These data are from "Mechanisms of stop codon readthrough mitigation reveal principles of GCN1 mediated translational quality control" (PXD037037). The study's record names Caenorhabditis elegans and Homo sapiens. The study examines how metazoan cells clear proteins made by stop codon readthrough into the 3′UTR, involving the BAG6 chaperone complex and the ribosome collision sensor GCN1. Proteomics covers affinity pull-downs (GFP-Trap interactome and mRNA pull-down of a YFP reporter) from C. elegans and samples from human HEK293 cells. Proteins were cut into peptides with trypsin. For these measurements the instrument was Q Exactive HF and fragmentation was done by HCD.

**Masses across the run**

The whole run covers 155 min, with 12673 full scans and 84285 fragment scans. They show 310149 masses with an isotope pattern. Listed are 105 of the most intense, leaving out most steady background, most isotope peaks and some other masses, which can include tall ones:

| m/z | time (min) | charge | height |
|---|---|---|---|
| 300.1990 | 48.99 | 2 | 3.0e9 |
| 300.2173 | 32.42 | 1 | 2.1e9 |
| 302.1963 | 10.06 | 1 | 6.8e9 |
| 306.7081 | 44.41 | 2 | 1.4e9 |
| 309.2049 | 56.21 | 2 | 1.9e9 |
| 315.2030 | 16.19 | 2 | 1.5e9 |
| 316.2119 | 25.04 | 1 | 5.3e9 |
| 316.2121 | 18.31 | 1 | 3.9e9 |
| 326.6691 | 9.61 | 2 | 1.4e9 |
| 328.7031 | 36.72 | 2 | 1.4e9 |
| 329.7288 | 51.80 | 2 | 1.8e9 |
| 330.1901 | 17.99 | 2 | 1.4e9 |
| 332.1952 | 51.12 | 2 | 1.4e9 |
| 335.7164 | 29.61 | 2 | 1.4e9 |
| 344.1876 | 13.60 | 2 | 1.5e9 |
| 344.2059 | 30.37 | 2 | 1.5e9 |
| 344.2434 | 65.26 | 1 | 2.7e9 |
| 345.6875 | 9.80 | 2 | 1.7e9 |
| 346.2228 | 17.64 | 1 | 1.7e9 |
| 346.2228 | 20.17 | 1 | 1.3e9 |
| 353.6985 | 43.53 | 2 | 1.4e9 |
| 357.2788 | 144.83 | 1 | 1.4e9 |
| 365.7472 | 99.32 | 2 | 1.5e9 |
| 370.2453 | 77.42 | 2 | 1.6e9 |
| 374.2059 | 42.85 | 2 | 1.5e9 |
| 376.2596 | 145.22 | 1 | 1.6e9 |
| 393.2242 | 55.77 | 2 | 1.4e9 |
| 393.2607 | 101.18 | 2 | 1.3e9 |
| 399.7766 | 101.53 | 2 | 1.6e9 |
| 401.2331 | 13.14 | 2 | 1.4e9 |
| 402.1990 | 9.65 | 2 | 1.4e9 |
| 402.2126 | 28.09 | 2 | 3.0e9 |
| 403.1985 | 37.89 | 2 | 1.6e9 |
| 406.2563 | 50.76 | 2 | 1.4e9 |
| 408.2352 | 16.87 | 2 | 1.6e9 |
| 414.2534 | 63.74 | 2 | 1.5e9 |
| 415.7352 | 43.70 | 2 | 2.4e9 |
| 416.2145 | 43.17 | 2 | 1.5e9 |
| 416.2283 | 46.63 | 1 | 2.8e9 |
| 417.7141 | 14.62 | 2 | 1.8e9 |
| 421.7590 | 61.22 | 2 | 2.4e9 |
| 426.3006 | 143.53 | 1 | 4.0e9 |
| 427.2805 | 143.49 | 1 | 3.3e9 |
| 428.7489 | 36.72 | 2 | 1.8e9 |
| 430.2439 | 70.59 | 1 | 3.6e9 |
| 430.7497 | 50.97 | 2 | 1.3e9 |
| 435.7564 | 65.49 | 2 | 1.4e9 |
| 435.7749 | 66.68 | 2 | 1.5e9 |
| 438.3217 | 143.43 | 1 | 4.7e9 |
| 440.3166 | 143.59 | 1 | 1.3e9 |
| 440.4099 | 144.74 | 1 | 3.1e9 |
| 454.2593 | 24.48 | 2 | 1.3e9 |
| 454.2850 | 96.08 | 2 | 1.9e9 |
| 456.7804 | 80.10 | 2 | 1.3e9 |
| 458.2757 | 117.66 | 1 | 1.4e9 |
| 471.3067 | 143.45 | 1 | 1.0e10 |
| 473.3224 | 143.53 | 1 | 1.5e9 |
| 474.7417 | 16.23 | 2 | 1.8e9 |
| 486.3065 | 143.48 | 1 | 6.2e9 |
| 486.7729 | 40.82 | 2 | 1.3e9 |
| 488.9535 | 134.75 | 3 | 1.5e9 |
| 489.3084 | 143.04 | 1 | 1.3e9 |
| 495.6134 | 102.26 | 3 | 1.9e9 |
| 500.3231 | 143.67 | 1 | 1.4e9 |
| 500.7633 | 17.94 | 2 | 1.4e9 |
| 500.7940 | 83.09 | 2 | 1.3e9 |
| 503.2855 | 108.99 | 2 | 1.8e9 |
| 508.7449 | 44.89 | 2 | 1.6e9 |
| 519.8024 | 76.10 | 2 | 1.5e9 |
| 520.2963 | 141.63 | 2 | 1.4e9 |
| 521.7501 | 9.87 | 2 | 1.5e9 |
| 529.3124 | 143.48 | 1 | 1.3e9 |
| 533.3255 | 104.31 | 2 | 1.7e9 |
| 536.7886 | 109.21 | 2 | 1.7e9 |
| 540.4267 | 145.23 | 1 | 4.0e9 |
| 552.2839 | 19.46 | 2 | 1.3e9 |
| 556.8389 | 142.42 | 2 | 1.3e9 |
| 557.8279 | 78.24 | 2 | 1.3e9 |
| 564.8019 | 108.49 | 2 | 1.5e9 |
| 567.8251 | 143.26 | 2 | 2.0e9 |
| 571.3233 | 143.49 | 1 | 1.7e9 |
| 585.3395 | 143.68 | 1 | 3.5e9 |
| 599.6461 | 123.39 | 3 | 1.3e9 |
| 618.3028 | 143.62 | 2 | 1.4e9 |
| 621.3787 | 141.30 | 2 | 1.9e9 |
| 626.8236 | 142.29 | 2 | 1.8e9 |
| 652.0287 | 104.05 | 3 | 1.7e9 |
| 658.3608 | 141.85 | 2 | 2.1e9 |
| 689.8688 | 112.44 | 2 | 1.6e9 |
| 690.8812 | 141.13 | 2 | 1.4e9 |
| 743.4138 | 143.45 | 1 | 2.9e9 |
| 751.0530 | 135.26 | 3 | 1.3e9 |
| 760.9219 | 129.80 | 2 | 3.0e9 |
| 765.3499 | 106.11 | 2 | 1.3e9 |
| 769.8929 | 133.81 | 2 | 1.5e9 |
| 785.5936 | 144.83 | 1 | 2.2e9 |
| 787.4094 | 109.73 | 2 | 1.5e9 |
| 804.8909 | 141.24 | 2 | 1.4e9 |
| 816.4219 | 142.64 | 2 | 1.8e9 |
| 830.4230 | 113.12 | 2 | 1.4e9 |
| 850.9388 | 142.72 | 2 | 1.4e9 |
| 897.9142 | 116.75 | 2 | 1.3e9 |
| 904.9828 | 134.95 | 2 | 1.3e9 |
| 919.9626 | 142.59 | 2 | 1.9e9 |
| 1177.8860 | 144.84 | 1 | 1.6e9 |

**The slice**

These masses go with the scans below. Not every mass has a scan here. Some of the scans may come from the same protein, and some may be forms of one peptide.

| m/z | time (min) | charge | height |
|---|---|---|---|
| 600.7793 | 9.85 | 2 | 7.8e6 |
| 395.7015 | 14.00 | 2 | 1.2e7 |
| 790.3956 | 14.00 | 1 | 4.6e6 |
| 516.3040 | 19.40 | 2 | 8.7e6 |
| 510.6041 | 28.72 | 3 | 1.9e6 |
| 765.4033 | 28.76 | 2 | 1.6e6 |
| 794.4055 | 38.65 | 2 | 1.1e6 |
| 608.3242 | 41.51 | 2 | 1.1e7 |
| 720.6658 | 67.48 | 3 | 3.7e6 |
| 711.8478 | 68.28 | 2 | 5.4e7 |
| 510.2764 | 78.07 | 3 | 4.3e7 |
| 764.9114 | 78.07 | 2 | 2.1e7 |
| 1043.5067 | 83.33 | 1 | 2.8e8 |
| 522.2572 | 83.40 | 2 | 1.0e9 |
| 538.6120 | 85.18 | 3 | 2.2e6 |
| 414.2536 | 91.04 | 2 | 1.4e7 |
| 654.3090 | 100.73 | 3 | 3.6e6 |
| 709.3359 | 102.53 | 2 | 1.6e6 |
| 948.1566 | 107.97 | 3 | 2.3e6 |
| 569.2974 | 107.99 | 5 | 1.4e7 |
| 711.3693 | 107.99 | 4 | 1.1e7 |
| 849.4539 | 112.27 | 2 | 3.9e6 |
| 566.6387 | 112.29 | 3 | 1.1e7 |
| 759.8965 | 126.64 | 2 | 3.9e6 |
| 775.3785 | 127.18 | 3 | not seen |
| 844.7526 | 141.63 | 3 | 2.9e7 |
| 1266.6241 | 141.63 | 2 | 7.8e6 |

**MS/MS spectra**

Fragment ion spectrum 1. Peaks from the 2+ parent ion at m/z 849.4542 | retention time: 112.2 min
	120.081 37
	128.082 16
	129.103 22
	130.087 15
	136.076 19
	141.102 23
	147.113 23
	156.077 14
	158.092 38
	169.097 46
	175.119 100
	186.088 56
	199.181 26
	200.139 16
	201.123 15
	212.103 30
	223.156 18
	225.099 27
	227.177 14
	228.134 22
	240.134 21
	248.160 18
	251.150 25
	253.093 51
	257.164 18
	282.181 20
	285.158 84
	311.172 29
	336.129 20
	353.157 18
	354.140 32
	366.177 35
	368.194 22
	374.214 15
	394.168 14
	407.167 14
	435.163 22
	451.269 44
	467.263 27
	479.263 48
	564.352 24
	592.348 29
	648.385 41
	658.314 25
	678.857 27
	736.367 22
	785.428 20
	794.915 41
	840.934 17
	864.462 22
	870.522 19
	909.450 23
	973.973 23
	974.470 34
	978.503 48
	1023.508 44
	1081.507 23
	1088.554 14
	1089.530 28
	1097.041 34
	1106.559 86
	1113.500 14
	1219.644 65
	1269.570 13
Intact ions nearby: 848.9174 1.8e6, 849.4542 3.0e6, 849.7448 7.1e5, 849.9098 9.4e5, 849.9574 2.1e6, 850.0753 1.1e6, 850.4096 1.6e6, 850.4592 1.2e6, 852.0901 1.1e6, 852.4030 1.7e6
Leading candidate: LLDHLQNTDNFLVR (firm)
Annotated peaks:
m/z 175.119: y1
m/z 648.385: y5
m/z 864.462: y7
m/z 978.503: y8
m/z 1106.559: y9
m/z 1219.644: y10
m/z 678.857: y11^2
m/z 736.367: y12^2
m/z 227.177: b2
m/z 479.263: b4
m/z 592.348: b5
m/z 158.092: y1-NH3
m/z 257.164: y2-NH3
m/z 1088.554: y9-H2O
m/z 1089.530: y9-NH3
m/z 199.181: a2
m/z 451.269: a4
m/z 564.352: a5
m/z 840.934: prec-NH3^2
m/z 366.177: internal-LDH
m/z 120.081: imm. F

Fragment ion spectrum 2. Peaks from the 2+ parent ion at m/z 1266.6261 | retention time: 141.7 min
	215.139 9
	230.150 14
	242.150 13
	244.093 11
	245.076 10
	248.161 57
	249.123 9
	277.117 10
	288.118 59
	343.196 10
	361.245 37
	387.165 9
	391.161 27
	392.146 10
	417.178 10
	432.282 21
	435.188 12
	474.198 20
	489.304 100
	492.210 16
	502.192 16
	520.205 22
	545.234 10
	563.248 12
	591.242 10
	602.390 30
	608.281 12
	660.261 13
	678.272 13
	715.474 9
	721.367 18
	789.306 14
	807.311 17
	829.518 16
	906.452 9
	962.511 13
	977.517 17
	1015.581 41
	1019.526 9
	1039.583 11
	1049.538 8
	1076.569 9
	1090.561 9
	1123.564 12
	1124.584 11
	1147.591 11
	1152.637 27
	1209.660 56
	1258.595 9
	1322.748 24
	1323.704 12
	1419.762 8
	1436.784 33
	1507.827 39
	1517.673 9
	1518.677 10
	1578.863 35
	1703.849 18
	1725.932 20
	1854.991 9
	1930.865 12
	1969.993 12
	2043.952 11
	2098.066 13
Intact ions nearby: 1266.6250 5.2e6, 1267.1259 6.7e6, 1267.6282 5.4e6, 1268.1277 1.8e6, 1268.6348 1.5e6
Leading candidate: SAEFGADEFAANLGHGENLIGALTK (firm)
Annotated peaks:
m/z 248.161: y2
m/z 361.245: y3
m/z 432.282: y4
m/z 489.304: y5
m/z 602.390: y6
m/z 715.474: y7
m/z 829.518: y8
m/z 1015.581: y10
m/z 1152.637: y11
m/z 1209.660: y12
m/z 1322.748: y13
m/z 1436.784: y14
m/z 1507.827: y15
m/z 1578.863: y16
m/z 1725.932: y17
m/z 1854.991: y18
m/z 1969.993: y19
m/z 2098.066: y21
m/z 1049.538: y21^2
m/z 288.118: b3
m/z 435.188: b4
m/z 492.210: b5
m/z 563.248: b6
m/z 678.272: b7
m/z 807.311: b8
m/z 1517.673: b15
m/z 1930.865: b19
m/z 2043.952: b20
m/z 230.150: y2-H2O
m/z 1419.762: y14-NH3
m/z 417.178: b4-H2O
m/z 474.198: b5-H2O
m/z 545.234: b6-H2O
m/z 660.261: b7-H2O
m/z 789.306: b8-H2O
m/z 215.139: internal-LT
m/z 242.150: internal-IGA
m/z 244.093: internal-EN
m/z 245.076: internal-DE
m/z 249.123: internal-EF-CO
m/z 277.117: internal-EF
m/z 343.196: internal-GALT
m/z 391.161: internal-FGAD
m/z 392.146: internal-DEF
m/z 1518.677: b15 iso1

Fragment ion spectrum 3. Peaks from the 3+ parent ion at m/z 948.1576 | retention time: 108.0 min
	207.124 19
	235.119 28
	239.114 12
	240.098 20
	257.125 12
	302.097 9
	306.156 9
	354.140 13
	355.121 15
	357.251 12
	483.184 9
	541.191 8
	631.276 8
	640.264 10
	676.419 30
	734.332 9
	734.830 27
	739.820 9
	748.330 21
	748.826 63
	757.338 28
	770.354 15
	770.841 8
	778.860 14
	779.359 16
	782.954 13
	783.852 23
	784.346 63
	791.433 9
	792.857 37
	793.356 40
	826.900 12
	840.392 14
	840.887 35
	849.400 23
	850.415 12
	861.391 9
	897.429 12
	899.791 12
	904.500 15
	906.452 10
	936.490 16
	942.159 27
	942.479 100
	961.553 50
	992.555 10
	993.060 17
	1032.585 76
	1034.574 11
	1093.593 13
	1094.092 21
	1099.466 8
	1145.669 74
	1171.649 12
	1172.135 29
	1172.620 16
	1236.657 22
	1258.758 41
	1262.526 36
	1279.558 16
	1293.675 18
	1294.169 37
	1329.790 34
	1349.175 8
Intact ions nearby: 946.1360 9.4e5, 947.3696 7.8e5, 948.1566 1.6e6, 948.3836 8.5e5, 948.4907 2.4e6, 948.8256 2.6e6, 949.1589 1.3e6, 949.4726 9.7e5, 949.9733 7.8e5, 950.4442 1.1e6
Leading candidate: QQDEGVSDRTYPHAIIAGIDRYPLK (firm)
Annotated peaks:
m/z 357.251: y3
m/z 676.419: y5
m/z 961.553: y8
m/z 1032.585: y9
m/z 1145.669: y10
m/z 1258.758: y11
m/z 1329.790: y12
m/z 992.555: y17^2
m/z 1093.593: y19^2
m/z 1171.649: y21^2
m/z 1293.675: y23^2
m/z 257.125: b2
m/z 1279.558: b11
m/z 757.338: b13^2
m/z 792.857: b14^2
m/z 849.400: b15^2
m/z 1349.175: y24-NH3^2
m/z 239.114: b2-H2O
m/z 240.098: b2-NH3
m/z 354.140: b3-H2O
m/z 355.121: b3-NH3
m/z 483.184: b4-H2O
m/z 541.191: b5-NH3
m/z 640.264: b6-NH3
m/z 1099.466: b10-NH3
m/z 1262.526: b11-NH3
m/z 631.276: b11-H2O^2
m/z 748.330: b13-H2O^2
m/z 748.826: b13-NH3^2
m/z 783.852: b14-H2O^2
m/z 784.346: b14-NH3^2
m/z 840.392: b15-H2O^2
m/z 840.887: b15-NH3^2
m/z 897.429: b16-NH3^2
m/z 942.159: prec-H2O^3
m/z 942.479: prec-NH3^3
m/z 207.124: internal-PH-CO
m/z 235.119: internal-PH
m/z 302.097: internal-DEG
m/z 306.156: internal-PHA
m/z 793.356: b14^2 iso1
m/z 993.060: y17^2 iso1
m/z 1094.092: y19^2 iso1
m/z 1294.169: y23^2 iso1

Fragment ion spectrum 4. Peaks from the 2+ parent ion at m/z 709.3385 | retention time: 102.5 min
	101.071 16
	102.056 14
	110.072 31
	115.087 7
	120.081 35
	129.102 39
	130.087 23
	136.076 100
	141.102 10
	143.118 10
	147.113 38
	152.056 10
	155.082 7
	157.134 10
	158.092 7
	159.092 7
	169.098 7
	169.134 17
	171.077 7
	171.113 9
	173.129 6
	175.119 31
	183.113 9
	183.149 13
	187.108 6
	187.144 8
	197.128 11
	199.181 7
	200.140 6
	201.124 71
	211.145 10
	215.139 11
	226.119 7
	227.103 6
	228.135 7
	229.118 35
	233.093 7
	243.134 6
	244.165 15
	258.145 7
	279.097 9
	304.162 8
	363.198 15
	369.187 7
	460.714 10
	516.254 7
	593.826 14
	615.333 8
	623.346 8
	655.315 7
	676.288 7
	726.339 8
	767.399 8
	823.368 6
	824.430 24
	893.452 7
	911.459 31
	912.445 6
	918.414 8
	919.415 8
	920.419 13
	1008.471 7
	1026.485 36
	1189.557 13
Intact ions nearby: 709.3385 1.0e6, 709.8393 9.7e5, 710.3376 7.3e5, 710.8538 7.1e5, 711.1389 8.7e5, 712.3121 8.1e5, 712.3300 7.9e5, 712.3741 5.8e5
Leading candidate: DLYDSGGSFISTR (firm)
Annotated peaks:
m/z 175.119: y1
m/z 363.198: y3
m/z 623.346: y5
m/z 767.399: y7
m/z 824.430: y8
m/z 911.459: y9
m/z 1026.485: y10
m/z 1189.557: y11
m/z 229.118: b2
m/z 158.092: y1-NH3
m/z 893.452: y9-H2O
m/z 1008.471: y10-H2O
m/z 201.124: a2
m/z 279.097: internal-YD
m/z 120.081: imm. F
m/z 136.076: imm. Y

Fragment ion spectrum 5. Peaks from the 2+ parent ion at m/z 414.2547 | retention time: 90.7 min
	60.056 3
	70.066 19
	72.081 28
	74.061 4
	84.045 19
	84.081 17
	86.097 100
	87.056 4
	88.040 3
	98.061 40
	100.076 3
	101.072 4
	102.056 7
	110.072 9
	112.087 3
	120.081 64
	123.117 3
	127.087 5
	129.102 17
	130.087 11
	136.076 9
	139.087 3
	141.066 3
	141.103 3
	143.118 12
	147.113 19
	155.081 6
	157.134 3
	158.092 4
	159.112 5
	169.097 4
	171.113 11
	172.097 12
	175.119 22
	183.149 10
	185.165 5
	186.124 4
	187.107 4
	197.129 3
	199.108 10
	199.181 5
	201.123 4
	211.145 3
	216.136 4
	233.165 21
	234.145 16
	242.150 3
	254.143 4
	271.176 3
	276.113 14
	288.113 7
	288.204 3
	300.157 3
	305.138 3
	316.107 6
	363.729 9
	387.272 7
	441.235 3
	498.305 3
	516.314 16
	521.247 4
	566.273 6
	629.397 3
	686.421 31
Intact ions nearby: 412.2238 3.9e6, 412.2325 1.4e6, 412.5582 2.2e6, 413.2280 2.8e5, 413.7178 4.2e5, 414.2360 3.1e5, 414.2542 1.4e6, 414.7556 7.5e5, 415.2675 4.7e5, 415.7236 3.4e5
Leading candidate: TPEIVLR (tentative) / TPIEVLR (speculative)
Annotated peaks (first sequence):
m/z 175.119: y1
m/z 288.204: y2
m/z 387.272: y3
m/z 629.397: y5
m/z 363.729: y6^2
m/z 199.108: b2
m/z 441.235: b4
m/z 158.092: y1-NH3
m/z 271.176: y2-NH3
m/z 74.061: a1
m/z 171.113: a2
m/z 300.157: a3
m/z 70.066: imm. P
m/z 72.081: imm. V
m/z 84.045: imm. E-H2O
m/z 86.097: imm. L/I
m/z 102.056: imm. E
m/z 112.087: imm. R-NH3

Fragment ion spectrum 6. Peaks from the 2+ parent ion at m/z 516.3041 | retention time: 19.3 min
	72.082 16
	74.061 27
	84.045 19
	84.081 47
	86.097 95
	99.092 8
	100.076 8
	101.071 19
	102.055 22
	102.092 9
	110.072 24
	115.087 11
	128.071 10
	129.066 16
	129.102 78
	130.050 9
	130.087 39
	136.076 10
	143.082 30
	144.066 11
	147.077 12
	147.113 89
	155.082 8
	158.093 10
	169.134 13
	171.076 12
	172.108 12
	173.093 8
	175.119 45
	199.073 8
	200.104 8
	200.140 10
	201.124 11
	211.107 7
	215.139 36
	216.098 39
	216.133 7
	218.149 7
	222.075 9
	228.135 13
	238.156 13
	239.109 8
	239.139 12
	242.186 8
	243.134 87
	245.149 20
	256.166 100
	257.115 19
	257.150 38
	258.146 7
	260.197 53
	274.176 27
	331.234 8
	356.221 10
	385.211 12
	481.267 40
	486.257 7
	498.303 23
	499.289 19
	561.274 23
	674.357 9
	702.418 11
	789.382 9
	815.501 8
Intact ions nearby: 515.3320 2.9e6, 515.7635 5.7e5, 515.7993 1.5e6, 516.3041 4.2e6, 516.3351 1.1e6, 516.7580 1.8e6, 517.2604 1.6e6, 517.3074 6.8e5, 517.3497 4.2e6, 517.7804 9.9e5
Leading candidate: TNINKEALK isolated at M+1 (good)
Annotated peaks:
m/z 147.113: y1
m/z 260.197: y2
m/z 331.234: y3
m/z 702.418: y6
m/z 815.501: y7
m/z 216.098: b2
m/z 129.102: y1-H2O
m/z 130.087: y1-NH3
m/z 242.186: y2-H2O
m/z 199.073: b2-NH3
m/z 74.061: a1
m/z 84.045: imm. E-H2O
m/z 84.081: imm. K-NH3
m/z 86.097: imm. L/I
m/z 102.055: imm. E

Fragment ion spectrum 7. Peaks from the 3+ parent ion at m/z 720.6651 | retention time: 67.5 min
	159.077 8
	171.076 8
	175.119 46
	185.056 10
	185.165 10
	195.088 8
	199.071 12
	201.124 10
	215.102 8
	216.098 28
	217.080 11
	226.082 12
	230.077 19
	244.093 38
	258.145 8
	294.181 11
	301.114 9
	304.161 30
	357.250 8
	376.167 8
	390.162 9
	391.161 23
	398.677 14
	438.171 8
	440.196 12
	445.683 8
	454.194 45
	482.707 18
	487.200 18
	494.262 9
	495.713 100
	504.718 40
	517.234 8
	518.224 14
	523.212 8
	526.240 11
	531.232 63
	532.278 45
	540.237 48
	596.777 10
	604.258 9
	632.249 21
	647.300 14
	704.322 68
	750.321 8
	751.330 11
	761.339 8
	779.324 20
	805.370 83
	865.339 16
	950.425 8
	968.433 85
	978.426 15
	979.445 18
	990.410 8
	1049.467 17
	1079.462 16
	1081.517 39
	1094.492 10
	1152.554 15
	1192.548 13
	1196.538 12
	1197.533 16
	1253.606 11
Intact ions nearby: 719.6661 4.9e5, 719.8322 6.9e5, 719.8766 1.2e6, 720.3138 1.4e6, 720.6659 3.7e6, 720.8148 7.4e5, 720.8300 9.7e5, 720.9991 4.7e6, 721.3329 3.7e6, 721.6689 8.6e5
Leading candidate: NDAHGHFQTALYTGDVEER (firm)
Annotated peaks:
m/z 175.119: y1
m/z 304.161: y2
m/z 532.278: y4
m/z 647.300: y5
m/z 704.322: y6
m/z 805.370: y7
m/z 968.433: y8
m/z 1081.517: y9
m/z 1152.554: y10
m/z 1253.606: y11
m/z 230.077: b2
m/z 301.114: b3
m/z 438.171: b4
m/z 632.249: b6
m/z 779.324: b7
m/z 390.162: b7^2
m/z 454.194: b8^2
m/z 504.718: b9^2
m/z 1079.462: b10
m/z 540.237: b10^2
m/z 1192.548: b11
m/z 596.777: b11^2
m/z 950.425: y8-H2O
m/z 445.683: b8-NH3^2
m/z 990.410: b9-H2O
m/z 495.713: b9-H2O^2
m/z 531.232: b10-H2O^2
m/z 604.258: a6
m/z 751.330: a7
m/z 159.077: internal-TG
m/z 195.088: internal-HG
m/z 215.102: internal-DV

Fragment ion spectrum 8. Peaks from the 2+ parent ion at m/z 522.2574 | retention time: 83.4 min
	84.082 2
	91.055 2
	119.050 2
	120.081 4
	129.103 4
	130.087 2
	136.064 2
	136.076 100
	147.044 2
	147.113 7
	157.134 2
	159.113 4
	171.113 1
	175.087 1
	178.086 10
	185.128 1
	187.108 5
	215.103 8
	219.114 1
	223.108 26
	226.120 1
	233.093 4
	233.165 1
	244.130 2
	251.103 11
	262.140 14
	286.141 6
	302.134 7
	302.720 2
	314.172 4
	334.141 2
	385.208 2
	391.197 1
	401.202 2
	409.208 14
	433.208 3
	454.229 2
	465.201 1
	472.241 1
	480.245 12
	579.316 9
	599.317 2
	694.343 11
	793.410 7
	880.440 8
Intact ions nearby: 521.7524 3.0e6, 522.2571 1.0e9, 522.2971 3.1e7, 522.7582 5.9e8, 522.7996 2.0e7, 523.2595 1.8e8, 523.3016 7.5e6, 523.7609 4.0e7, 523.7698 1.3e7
Leading candidate: YSVDVAFDK (firm)
Annotated peaks:
m/z 147.113: y1
m/z 262.140: y2
m/z 409.208: y3
m/z 480.245: y4
m/z 579.316: y5
m/z 694.343: y6
m/z 793.410: y7
m/z 880.440: y8
m/z 251.103: b2
m/z 465.201: b4
m/z 129.103: y1-H2O
m/z 130.087: y1-NH3
m/z 244.130: y2-H2O
m/z 391.197: y3-H2O
m/z 233.093: b2-H2O
m/z 223.108: a2
m/z 159.113: internal-SV-CO
m/z 171.113: internal-VA
m/z 187.108: internal-SV
m/z 215.103: internal-VD
m/z 219.114: internal-AF
m/z 286.141: internal-DVA
m/z 302.134: internal-SVD
m/z 314.172: internal-VDV
m/z 334.141: internal-AFD
m/z 385.208: internal-VDVA
m/z 401.202: internal-SVDV
m/z 433.208: internal-DVAF
m/z 84.082: imm. K-NH3
m/z 120.081: imm. F
m/z 136.076: imm. Y

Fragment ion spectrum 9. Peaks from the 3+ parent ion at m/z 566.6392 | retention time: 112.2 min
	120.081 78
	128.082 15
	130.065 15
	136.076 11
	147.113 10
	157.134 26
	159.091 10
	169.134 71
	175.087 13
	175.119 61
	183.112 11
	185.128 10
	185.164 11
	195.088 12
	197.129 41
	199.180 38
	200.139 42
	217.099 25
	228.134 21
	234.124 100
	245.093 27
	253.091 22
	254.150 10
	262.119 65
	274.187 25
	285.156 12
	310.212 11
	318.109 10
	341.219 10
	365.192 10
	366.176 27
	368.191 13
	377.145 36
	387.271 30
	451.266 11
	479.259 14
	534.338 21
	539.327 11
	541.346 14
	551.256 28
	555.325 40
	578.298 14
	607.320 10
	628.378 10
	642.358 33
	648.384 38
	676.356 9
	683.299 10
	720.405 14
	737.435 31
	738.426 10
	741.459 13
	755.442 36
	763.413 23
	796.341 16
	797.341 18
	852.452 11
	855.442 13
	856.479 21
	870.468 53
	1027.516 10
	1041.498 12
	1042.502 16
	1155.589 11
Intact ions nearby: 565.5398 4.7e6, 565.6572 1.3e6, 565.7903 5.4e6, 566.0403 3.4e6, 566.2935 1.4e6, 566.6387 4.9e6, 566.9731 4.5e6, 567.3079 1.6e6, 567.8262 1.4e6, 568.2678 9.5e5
The same neutral mass as scan 1, at another charge and at about the same time. The peaks in common include that scan's b4, y1 and y5.
Leading candidate: LLDHLQNTDNFLVR (firm)
Annotated peaks:
m/z 175.119: y1
m/z 274.187: y2
m/z 387.271: y3
m/z 534.338: y4
m/z 648.384: y5
m/z 763.413: y6
m/z 479.259: b4
m/z 720.405: b6
m/z 199.180: a2
m/z 451.266: a4
m/z 366.176: internal-LDH
m/z 377.145: internal-DNF
m/z 120.081: imm. F

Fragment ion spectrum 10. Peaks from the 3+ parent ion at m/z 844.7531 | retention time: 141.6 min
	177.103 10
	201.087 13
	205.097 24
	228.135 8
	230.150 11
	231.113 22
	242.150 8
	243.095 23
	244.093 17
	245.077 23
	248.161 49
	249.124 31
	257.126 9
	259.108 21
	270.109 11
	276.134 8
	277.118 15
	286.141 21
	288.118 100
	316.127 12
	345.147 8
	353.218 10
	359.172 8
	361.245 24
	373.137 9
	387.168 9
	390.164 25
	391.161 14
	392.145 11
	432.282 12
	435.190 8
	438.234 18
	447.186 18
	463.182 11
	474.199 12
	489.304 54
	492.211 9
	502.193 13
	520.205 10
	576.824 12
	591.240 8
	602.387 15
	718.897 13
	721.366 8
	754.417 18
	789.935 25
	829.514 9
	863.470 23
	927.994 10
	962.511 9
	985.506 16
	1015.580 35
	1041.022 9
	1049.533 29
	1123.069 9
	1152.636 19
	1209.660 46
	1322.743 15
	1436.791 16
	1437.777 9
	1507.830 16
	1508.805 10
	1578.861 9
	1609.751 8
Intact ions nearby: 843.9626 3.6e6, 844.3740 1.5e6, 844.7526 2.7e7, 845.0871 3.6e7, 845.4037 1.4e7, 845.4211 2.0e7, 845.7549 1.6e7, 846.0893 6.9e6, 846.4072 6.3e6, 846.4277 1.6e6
Same neutral mass as scan 2, at another charge and at about the same time. Shared peaks include that scan's y10, y11, y12, y13, y14, y15, y16 and y21^2.
Leading candidate: SAEFGADEFAANLGHGENLIGALTK (firm)
Annotated peaks:
m/z 248.161: y2
m/z 361.245: y3
m/z 432.282: y4
m/z 489.304: y5
m/z 602.387: y6
m/z 829.514: y8
m/z 1015.580: y10
m/z 1152.636: y11
m/z 576.824: y11^2
m/z 1209.660: y12
m/z 1322.743: y13
m/z 1436.791: y14
m/z 718.897: y14^2
m/z 1507.830: y15
m/z 754.417: y15^2
m/z 1578.861: y16
m/z 789.935: y16^2
m/z 863.470: y17^2
m/z 927.994: y18^2
m/z 985.506: y19^2
m/z 1049.533: y21^2
m/z 1123.069: y22^2
m/z 288.118: b3
m/z 435.190: b4
m/z 492.211: b5
m/z 230.150: y2-H2O
m/z 1041.022: y21-NH3^2
m/z 270.109: b3-H2O
m/z 474.199: b5-H2O
m/z 177.103: internal-FG-CO
m/z 201.087: internal-AE
m/z 205.097: internal-FG
m/z 228.135: internal-NL
m/z 242.150: internal-IGA
m/z 244.093: internal-EN
m/z 245.077: internal-DE
m/z 249.124: internal-EF-CO
m/z 257.126: internal-AAN
m/z 259.108: internal-EF-H2O
m/z 276.134: internal-FGA
m/z 277.118: internal-EF
m/z 373.137: internal-GADE
m/z 391.161: internal-FGAD
m/z 392.145: internal-DEF
m/z 463.182: internal-ADEF

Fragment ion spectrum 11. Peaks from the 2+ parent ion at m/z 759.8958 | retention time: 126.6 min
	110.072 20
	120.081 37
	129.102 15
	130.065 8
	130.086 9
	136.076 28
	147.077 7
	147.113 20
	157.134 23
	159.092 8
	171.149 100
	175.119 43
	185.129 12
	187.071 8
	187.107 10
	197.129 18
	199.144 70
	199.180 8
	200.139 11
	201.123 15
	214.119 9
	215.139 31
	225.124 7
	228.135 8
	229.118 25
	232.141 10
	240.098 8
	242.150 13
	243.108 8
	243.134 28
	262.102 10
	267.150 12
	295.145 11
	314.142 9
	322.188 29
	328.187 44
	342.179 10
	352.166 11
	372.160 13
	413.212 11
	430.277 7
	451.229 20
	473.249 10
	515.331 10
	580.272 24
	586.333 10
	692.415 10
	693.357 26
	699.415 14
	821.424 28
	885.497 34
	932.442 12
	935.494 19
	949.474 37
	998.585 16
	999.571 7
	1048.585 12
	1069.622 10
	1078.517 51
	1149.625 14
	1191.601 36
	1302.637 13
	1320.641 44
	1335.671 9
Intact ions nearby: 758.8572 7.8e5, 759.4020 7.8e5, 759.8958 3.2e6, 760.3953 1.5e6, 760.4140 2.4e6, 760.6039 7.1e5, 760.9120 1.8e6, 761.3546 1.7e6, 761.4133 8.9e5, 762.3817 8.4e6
Leading candidate: VVELEQQLEEFR (firm)
Annotated peaks:
m/z 175.119: y1
m/z 322.188: y2
m/z 451.229: y3
m/z 580.272: y4
m/z 693.357: y5
m/z 949.474: y7
m/z 1078.517: y8
m/z 1191.601: y9
m/z 1320.641: y10
m/z 199.144: b2
m/z 328.187: b3
m/z 932.442: y7-NH3
m/z 1302.637: y10-H2O
m/z 171.149: a2
m/z 201.123: internal-VE-CO
m/z 215.139: internal-EL-CO
m/z 225.124: internal-EL-H2O
m/z 229.118: internal-VE
m/z 242.150: internal-QL
m/z 243.134: internal-EL
m/z 120.081: imm. F

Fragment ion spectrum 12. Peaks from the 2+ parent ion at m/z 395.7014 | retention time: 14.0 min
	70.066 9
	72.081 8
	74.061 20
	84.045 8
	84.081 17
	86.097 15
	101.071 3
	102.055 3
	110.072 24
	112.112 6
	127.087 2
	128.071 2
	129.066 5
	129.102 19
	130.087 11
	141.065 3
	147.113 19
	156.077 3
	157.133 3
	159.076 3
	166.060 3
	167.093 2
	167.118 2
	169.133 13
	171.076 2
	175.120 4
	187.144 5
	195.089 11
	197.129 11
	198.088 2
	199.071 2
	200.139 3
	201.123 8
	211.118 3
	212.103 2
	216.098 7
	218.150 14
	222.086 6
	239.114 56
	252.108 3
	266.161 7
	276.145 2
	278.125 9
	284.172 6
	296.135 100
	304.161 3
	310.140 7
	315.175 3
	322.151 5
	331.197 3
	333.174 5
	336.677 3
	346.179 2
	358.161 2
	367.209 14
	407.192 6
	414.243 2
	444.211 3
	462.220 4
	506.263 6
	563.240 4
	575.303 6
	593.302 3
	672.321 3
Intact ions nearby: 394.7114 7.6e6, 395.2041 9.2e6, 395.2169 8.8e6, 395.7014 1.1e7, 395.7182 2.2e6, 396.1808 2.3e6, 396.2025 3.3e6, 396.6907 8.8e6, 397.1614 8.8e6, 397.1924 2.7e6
Leading candidate: TNLEDAK (firm)
Annotated peaks:
m/z 147.113: y1
m/z 218.150: y2
m/z 333.174: y3
m/z 462.220: y4
m/z 575.303: y5
m/z 216.098: b2
m/z 129.102: y1-H2O
m/z 130.087: y1-NH3
m/z 200.139: y2-H2O
m/z 201.123: y2-NH3
m/z 444.211: y4-H2O
m/z 672.321: y6-NH3
m/z 198.088: b2-H2O
m/z 199.071: b2-NH3
m/z 74.061: a1
m/z 358.161: internal-LED
m/z 84.045: imm. E-H2O
m/z 84.081: imm. K-NH3
m/z 86.097: imm. L/I
m/z 102.055: imm. E

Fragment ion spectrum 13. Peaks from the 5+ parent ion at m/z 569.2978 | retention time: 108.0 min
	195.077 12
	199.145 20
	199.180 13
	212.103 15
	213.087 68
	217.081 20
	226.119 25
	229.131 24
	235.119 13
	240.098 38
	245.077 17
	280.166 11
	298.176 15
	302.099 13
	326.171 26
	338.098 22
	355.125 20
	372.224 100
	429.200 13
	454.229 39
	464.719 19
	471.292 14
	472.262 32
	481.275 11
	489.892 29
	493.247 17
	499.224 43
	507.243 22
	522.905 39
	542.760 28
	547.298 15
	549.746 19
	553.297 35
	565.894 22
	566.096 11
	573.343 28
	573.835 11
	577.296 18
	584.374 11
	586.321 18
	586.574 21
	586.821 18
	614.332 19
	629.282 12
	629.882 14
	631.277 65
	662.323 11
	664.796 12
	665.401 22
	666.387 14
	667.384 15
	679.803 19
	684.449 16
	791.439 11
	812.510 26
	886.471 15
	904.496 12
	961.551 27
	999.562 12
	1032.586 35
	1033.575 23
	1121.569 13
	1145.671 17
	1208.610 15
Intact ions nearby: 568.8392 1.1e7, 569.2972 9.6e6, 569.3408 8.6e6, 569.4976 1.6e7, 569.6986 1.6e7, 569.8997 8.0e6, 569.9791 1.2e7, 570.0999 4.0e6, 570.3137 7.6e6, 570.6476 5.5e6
The same neutral mass as scan 3, at another charge and at about the same time. Recurring here: scan 3's y8, y9 and y10.
Leading candidate: QQDEGVSDRTYPHAIIAGIDRYPLK (good)
Annotated peaks:
m/z 791.439: y6
m/z 961.551: y8
m/z 481.275: y8^2
m/z 1032.586: y9
m/z 1145.671: y10
m/z 573.343: y10^2
m/z 629.882: y11^2
m/z 665.401: y12^2
m/z 240.098: b2-NH3
m/z 355.125: b3-NH3
m/z 499.224: b9-H2O^2
m/z 549.746: b10-H2O^2
m/z 631.277: b11-H2O^2
m/z 679.803: b12-H2O^2
m/z 229.131: a2
m/z 565.894: prec-NH3^5
m/z 302.099: internal-DEG
m/z 566.096: prec-NH3^5 iso1

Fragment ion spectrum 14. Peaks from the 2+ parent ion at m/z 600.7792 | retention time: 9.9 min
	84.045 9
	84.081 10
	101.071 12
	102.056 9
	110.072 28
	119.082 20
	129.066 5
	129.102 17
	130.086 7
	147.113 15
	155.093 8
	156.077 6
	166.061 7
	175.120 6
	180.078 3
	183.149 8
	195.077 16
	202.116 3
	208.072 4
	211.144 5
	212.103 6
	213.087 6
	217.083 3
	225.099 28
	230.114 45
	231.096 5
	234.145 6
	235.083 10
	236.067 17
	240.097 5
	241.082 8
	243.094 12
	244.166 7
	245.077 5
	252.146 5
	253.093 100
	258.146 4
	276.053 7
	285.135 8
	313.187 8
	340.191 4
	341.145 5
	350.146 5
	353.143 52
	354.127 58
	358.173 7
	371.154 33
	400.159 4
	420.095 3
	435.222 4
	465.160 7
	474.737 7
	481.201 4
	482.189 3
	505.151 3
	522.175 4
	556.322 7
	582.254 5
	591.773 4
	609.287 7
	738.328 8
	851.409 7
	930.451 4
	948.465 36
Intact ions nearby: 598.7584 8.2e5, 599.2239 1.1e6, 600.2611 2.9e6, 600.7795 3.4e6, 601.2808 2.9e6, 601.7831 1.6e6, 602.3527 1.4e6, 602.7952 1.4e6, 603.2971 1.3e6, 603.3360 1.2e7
Leading candidate: DHPLESSSNSK (firm)
Annotated peaks:
m/z 147.113: y1
m/z 234.145: y2
m/z 435.222: y4
m/z 609.287: y6
m/z 738.328: y7
m/z 851.409: y8
m/z 948.465: y9
m/z 474.737: y9^2
m/z 253.093: b2
m/z 350.146: b3
m/z 129.102: y1-H2O
m/z 130.086: y1-NH3
m/z 930.451: y9-H2O
m/z 235.083: b2-H2O
m/z 225.099: a2
m/z 591.773: prec-H2O^2
m/z 84.045: imm. E-H2O
m/z 84.081: imm. K-NH3
m/z 102.056: imm. E
m/z 110.072: imm. H

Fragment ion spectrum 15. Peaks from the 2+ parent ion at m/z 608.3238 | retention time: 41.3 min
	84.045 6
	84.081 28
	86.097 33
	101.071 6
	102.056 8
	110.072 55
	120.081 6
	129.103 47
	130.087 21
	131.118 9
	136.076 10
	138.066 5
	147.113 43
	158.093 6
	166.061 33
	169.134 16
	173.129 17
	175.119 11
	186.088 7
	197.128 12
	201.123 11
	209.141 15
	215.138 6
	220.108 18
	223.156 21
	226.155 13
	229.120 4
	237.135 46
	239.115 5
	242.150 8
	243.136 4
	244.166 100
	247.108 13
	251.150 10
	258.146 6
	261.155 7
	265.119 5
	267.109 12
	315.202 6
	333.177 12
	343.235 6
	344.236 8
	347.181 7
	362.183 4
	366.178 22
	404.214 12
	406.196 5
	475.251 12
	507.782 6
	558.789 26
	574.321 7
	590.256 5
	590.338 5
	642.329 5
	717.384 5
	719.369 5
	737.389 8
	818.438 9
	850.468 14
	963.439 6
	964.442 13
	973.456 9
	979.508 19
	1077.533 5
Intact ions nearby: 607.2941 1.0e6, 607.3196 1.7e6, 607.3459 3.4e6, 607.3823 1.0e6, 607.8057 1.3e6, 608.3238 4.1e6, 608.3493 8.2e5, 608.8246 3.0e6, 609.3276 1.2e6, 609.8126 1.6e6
Leading candidate: VHELYVAAGEK (firm)
Annotated peaks:
m/z 147.113: y1
m/z 333.177: y3
m/z 404.214: y4
m/z 475.251: y5
m/z 574.321: y6
m/z 737.389: y7
m/z 850.468: y8
m/z 979.508: y9
m/z 558.789: y10^2
m/z 237.135: b2
m/z 366.178: b3
m/z 642.329: b5
m/z 129.103: y1-H2O
m/z 130.087: y1-NH3
m/z 258.146: y2-H2O
m/z 719.369: y7-H2O
m/z 209.141: a2
m/z 215.138: internal-EL-CO
m/z 239.115: internal-HE-CO
m/z 242.150: internal-VAA
m/z 243.136: internal-EL
m/z 267.109: internal-HE
m/z 406.196: internal-ELY
m/z 84.045: imm. E-H2O
m/z 84.081: imm. K-NH3
m/z 86.097: imm. L/I
m/z 102.056: imm. E
m/z 110.072: imm. H
m/z 136.076: imm. Y

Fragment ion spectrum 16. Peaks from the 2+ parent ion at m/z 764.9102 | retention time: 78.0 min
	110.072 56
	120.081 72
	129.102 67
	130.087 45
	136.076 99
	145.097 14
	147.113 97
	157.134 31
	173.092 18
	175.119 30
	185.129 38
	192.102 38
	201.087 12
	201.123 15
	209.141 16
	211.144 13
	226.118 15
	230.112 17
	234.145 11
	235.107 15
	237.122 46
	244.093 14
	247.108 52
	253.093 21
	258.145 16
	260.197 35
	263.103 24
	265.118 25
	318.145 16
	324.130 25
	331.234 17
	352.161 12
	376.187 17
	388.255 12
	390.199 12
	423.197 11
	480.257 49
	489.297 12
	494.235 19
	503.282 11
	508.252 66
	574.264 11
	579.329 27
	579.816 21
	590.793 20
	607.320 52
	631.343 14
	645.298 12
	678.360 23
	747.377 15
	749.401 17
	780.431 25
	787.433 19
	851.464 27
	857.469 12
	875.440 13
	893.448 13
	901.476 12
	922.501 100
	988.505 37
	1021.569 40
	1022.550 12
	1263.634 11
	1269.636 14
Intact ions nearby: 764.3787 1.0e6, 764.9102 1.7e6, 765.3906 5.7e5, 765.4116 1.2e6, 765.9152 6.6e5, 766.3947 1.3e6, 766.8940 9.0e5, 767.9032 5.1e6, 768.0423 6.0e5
Leading candidate: LAADHVAAGSFGTAIK (firm)
Annotated peaks:
m/z 147.113: y1
m/z 260.197: y2
m/z 331.234: y3
m/z 780.431: y8
m/z 851.464: y9
m/z 922.501: y10
m/z 1021.569: y11
m/z 579.816: y12^2
m/z 185.129: b2
m/z 508.252: b5
m/z 607.320: b6
m/z 678.360: b7
m/z 749.401: b8
m/z 893.448: b10
m/z 1269.636: b14
m/z 129.102: y1-H2O
m/z 130.087: y1-NH3
m/z 875.440: b10-H2O
m/z 590.793: b13-H2O^2
m/z 157.134: a2
m/z 480.257: a5
m/z 579.329: a6
m/z 145.097: internal-TA-CO
m/z 173.092: internal-TA
m/z 230.112: internal-GTA
m/z 235.107: internal-SF
m/z 253.093: internal-DH
m/z 324.130: internal-ADH
m/z 352.161: internal-DHV
m/z 423.197: internal-ADHV
m/z 110.072: imm. H
m/z 120.081: imm. F

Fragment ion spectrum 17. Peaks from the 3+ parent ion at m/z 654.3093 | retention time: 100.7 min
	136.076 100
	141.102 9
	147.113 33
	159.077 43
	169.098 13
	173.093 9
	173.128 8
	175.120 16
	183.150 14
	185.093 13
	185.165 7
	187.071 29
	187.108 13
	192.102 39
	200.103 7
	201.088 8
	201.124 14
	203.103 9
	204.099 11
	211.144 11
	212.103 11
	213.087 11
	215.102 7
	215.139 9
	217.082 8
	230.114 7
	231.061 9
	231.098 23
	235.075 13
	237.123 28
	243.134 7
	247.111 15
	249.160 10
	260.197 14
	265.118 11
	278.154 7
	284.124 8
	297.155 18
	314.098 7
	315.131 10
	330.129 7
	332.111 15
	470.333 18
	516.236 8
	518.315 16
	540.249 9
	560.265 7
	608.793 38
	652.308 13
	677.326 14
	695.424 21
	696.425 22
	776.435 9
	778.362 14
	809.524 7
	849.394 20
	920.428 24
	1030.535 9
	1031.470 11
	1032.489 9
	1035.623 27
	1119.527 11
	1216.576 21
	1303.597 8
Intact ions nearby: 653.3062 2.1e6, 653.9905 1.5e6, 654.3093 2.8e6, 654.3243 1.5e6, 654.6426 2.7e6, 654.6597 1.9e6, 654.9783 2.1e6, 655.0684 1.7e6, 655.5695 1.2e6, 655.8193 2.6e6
Leading candidate: DAQTELSPAQAATHDFMK (firm)
Annotated peaks:
m/z 147.113: y1
m/z 278.154: y2
m/z 540.249: y4
m/z 778.362: y6
m/z 849.394: y7
m/z 920.428: y8
m/z 1119.527: y10
m/z 560.265: y10^2
m/z 1216.576: y11
m/z 608.793: y11^2
m/z 652.308: y12^2
m/z 187.071: b2
m/z 315.131: b3
m/z 1031.470: y9-NH3
m/z 516.236: y9-NH3^2
m/z 159.077: a2
m/z 297.155: internal-PAQ

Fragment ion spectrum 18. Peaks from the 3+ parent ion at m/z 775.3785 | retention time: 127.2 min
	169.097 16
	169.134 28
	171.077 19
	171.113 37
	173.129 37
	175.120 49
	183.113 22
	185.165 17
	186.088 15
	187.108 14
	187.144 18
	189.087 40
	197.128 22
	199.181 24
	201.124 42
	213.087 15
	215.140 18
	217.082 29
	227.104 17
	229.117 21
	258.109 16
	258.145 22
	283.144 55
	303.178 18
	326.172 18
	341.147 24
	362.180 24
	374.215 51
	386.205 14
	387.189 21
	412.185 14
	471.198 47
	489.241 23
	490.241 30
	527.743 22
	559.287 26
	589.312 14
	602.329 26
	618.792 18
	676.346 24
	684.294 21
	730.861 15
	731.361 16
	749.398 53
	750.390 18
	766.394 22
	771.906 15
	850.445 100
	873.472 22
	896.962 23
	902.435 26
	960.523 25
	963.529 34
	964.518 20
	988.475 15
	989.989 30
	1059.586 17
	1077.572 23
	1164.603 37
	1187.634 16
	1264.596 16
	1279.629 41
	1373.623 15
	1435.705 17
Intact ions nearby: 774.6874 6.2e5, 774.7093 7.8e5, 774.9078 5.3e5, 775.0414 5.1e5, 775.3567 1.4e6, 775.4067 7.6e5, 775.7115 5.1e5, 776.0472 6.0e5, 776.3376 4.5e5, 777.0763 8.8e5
Leading candidate: SEQGESYEALRAELDAAVQEK isolated at M+1 (fair)
Annotated peaks:
m/z 873.472: y8
m/z 771.906: y14^2
m/z 896.962: y16^2
m/z 989.989: y18^2
m/z 217.082: b2
m/z 258.145: y2-H2O
m/z 386.205: y3-H2O
m/z 387.189: y3-NH3
m/z 189.087: a2

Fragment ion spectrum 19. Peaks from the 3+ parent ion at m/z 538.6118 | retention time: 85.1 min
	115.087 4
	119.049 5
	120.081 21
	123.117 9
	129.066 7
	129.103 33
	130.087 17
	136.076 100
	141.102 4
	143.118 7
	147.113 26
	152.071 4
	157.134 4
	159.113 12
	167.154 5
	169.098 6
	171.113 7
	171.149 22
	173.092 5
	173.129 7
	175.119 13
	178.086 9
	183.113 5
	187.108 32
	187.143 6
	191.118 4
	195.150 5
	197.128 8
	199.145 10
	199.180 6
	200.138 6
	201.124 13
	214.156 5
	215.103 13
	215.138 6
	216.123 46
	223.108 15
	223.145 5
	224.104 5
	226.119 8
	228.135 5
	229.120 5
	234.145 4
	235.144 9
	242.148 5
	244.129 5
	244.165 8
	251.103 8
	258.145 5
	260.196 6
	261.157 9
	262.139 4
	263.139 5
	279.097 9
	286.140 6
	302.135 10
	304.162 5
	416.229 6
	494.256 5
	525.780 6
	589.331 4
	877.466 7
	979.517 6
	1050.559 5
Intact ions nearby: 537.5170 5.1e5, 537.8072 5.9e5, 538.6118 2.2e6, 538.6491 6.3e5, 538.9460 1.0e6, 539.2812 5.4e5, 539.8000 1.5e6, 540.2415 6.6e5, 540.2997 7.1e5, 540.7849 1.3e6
Compared with scan 8, this peptide measures about 570.31 Da heavier. Shared peaks include that scan's b2 and y1. Shifted by that mass: that scan's y3 to 979.517 (y8 here), y4 to 1050.559 (y9 here).
Leading candidate: YSVDVAFDKTNINK (good)
Annotated peaks:
m/z 147.113: y1
m/z 261.157: y2
m/z 589.331: y5
m/z 979.517: y8
m/z 1050.559: y9
m/z 525.780: y9^2
m/z 251.103: b2
m/z 129.103: y1-H2O
m/z 130.087: y1-NH3
m/z 244.129: y2-NH3
m/z 223.108: a2
m/z 286.140: internal-DVA
m/z 302.135: internal-SVD
m/z 120.081: imm. F
m/z 136.076: imm. Y

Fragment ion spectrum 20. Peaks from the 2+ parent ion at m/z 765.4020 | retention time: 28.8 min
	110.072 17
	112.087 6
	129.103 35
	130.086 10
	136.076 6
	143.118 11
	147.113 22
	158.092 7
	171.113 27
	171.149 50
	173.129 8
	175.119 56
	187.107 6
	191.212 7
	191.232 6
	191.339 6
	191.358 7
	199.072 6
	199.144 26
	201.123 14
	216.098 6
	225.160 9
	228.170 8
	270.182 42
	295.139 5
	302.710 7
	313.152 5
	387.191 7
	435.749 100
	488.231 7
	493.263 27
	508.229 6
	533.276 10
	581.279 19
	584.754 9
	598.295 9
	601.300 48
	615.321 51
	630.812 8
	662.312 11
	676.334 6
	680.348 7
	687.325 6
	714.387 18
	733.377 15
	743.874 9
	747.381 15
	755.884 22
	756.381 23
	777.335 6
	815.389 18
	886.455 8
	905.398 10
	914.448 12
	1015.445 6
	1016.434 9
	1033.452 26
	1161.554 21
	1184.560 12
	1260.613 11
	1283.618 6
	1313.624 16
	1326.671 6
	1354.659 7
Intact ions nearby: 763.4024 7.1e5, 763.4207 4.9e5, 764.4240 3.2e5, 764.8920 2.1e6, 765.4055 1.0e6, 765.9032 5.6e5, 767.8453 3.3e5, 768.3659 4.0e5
Leading candidate: AVVVKQQDEGVSDR (firm)
Annotated peaks:
m/z 175.119: y1
m/z 662.312: y6
m/z 777.335: y7
m/z 905.398: y8
m/z 1033.452: y9
m/z 1161.554: y10
m/z 581.279: y10^2
m/z 1260.613: y11
m/z 630.812: y11^2
m/z 680.348: y12^2
m/z 171.113: b2
m/z 270.182: b3
m/z 158.092: y1-NH3
m/z 1015.445: y9-H2O
m/z 1016.434: y9-NH3
m/z 508.229: y9-H2O^2
m/z 143.118: a2
m/z 112.087: imm. R-NH3

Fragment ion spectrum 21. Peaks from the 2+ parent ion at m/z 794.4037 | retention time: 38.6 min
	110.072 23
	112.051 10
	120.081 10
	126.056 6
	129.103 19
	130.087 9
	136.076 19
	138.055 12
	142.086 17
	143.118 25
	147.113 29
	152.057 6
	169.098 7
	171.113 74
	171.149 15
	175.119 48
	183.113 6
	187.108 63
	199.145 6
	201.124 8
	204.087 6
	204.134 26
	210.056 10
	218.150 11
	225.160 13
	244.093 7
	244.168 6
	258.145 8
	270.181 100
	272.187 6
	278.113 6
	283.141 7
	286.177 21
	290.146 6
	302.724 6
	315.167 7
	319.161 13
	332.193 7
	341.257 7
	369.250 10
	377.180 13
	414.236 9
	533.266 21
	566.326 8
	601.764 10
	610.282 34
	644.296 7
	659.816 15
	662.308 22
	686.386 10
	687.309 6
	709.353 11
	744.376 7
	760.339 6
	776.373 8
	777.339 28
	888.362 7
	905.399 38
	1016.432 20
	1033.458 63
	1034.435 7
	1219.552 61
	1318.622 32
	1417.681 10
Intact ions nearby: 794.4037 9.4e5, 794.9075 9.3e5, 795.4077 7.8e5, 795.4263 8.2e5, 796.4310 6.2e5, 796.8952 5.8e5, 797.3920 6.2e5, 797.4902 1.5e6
Compared with scan 20, this peptide measures about 58.00 Da heavier. Shared peaks include scan 20's b2, b3, y1, y6, y7, y8 and y9. Shifted by that mass, divided by the ion's charge: that scan's y10 to 1219.552, y10^2 to 610.282, y11 to 1318.622, y11^2 to 659.816, y12^2 to 709.353.
Leading candidate: AVVVK[Carboxymethyl]QQDEGVSDR (fair)
Annotated peaks:
m/z 175.119: y1
m/z 290.146: y2
m/z 377.180: y3
m/z 533.266: y5
m/z 662.308: y6
m/z 777.339: y7
m/z 905.399: y8
m/z 1033.458: y9
m/z 1219.552: y10
m/z 610.282: y10^2
m/z 1318.622: y11
m/z 659.816: y11^2
m/z 1417.681: y12
m/z 709.353: y12^2
m/z 171.113: b2
m/z 270.181: b3
m/z 369.250: b4
m/z 644.296: y6-H2O
m/z 888.362: y8-NH3
m/z 1016.432: y9-NH3
m/z 601.764: y10-NH3^2
m/z 143.118: a2
m/z 341.257: a4
m/z 169.098: internal-VS-H2O
m/z 171.149: internal-VV-CO
m/z 187.108: internal-VS
m/z 199.145: internal-VV
m/z 244.093: internal-QD
m/z 286.177: internal-VK[Carboxymethyl]
m/z 315.167: internal-K[Carboxymethyl]Q
m/z 414.236: internal-VK[Carboxymethyl]Q

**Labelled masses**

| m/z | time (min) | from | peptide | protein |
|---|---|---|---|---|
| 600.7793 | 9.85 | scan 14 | DHPLESSSNSK | uba-5 |
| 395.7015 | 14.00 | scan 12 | TNLEDAK | copa-1 |
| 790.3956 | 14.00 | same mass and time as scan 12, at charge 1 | TNLEDAK | copa-1 |
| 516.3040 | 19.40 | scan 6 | TNINKEALK isolated at M+1 | rpl-27 |
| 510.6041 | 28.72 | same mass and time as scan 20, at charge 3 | AVVVKQQDEGVSDR | rpl-27 |
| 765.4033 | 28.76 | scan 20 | AVVVKQQDEGVSDR | rpl-27 |
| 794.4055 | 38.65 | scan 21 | AVVVK[Carboxymethyl]QQDEGVSDR (uncertain) | rpl-27, if the peptide is right |
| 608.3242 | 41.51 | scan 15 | VHELYVAAGEK | fce-1 |
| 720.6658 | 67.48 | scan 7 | NDAHGHFQTALYTGDVEER | copa-1 |
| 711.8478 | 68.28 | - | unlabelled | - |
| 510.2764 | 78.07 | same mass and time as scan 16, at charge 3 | LAADHVAAGSFGTAIK | copa-1 |
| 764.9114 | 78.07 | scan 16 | LAADHVAAGSFGTAIK | copa-1 |
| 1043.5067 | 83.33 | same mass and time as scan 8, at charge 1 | YSVDVAFDK | rpl-27 |
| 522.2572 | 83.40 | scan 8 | YSVDVAFDK | rpl-27 |
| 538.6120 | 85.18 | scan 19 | YSVDVAFDKTNINK | rpl-27 |
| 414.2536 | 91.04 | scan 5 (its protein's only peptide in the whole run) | TPEIVLR (only a guess) | CYP4F8, if the peptide is right (rests on one peptide) |
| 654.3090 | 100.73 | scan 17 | DAQTELSPAQAATHDFMK | uba-5 |
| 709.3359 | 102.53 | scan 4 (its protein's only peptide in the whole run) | DLYDSGGSFISTR | Peptidase S1 domain-containing protein (Q21628) (rests on one peptide) |
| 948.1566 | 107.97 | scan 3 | QQDEGVSDRTYPHAIIAGIDRYPLK | rpl-27 |
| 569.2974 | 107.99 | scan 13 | QQDEGVSDRTYPHAIIAGIDRYPLK | rpl-27 |
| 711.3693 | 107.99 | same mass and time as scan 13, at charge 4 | QQDEGVSDRTYPHAIIAGIDRYPLK | rpl-27 |
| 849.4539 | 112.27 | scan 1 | LLDHLQNTDNFLVR | ATP-dependent RNA helicase (O61815) |
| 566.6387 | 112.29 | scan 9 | LLDHLQNTDNFLVR | ATP-dependent RNA helicase (O61815) |
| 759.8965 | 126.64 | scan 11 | VVELEQQLEEFR | hcp-1 |
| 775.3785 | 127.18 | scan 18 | SEQGESYEALRAELDAAVQEK isolated at M+1 (uncertain) | hcp-1, if the peptide is right |
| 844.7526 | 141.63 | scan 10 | SAEFGADEFAANLGHGENLIGALTK | fce-1 |
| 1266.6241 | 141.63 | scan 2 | SAEFGADEFAANLGHGENLIGALTK | fce-1 |

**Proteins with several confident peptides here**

- Scans 2, 10 and 15: 2 peptides of CAAX prenyl protease 1 homolog (fce-1, Q9XVE5). These scans cover residues 268-278 and 378-402 of its 442 residues.
- Scans 3, 6, 8, 13, 19 and 20: 5 peptides of Large ribosomal subunit protein eL27 (rpl-27, P91914). These scans cover residues 23-52 and 85-102 of its 136 residues. Scan 21 may belong here too.
- Scans 7, 12 and 16: 3 peptides of Coatomer subunit alpha (copa-1, Q9N4H7). These scans cover residues 731-749, 934-949 and 1085-1091 of its 1232 residues.
- Scans 14 and 17: 2 peptides of Ubiquitin-like modifier-activating enzyme 5 (uba-5, P91430). These scans cover residues 26-36 and 387-404 of its 419 residues.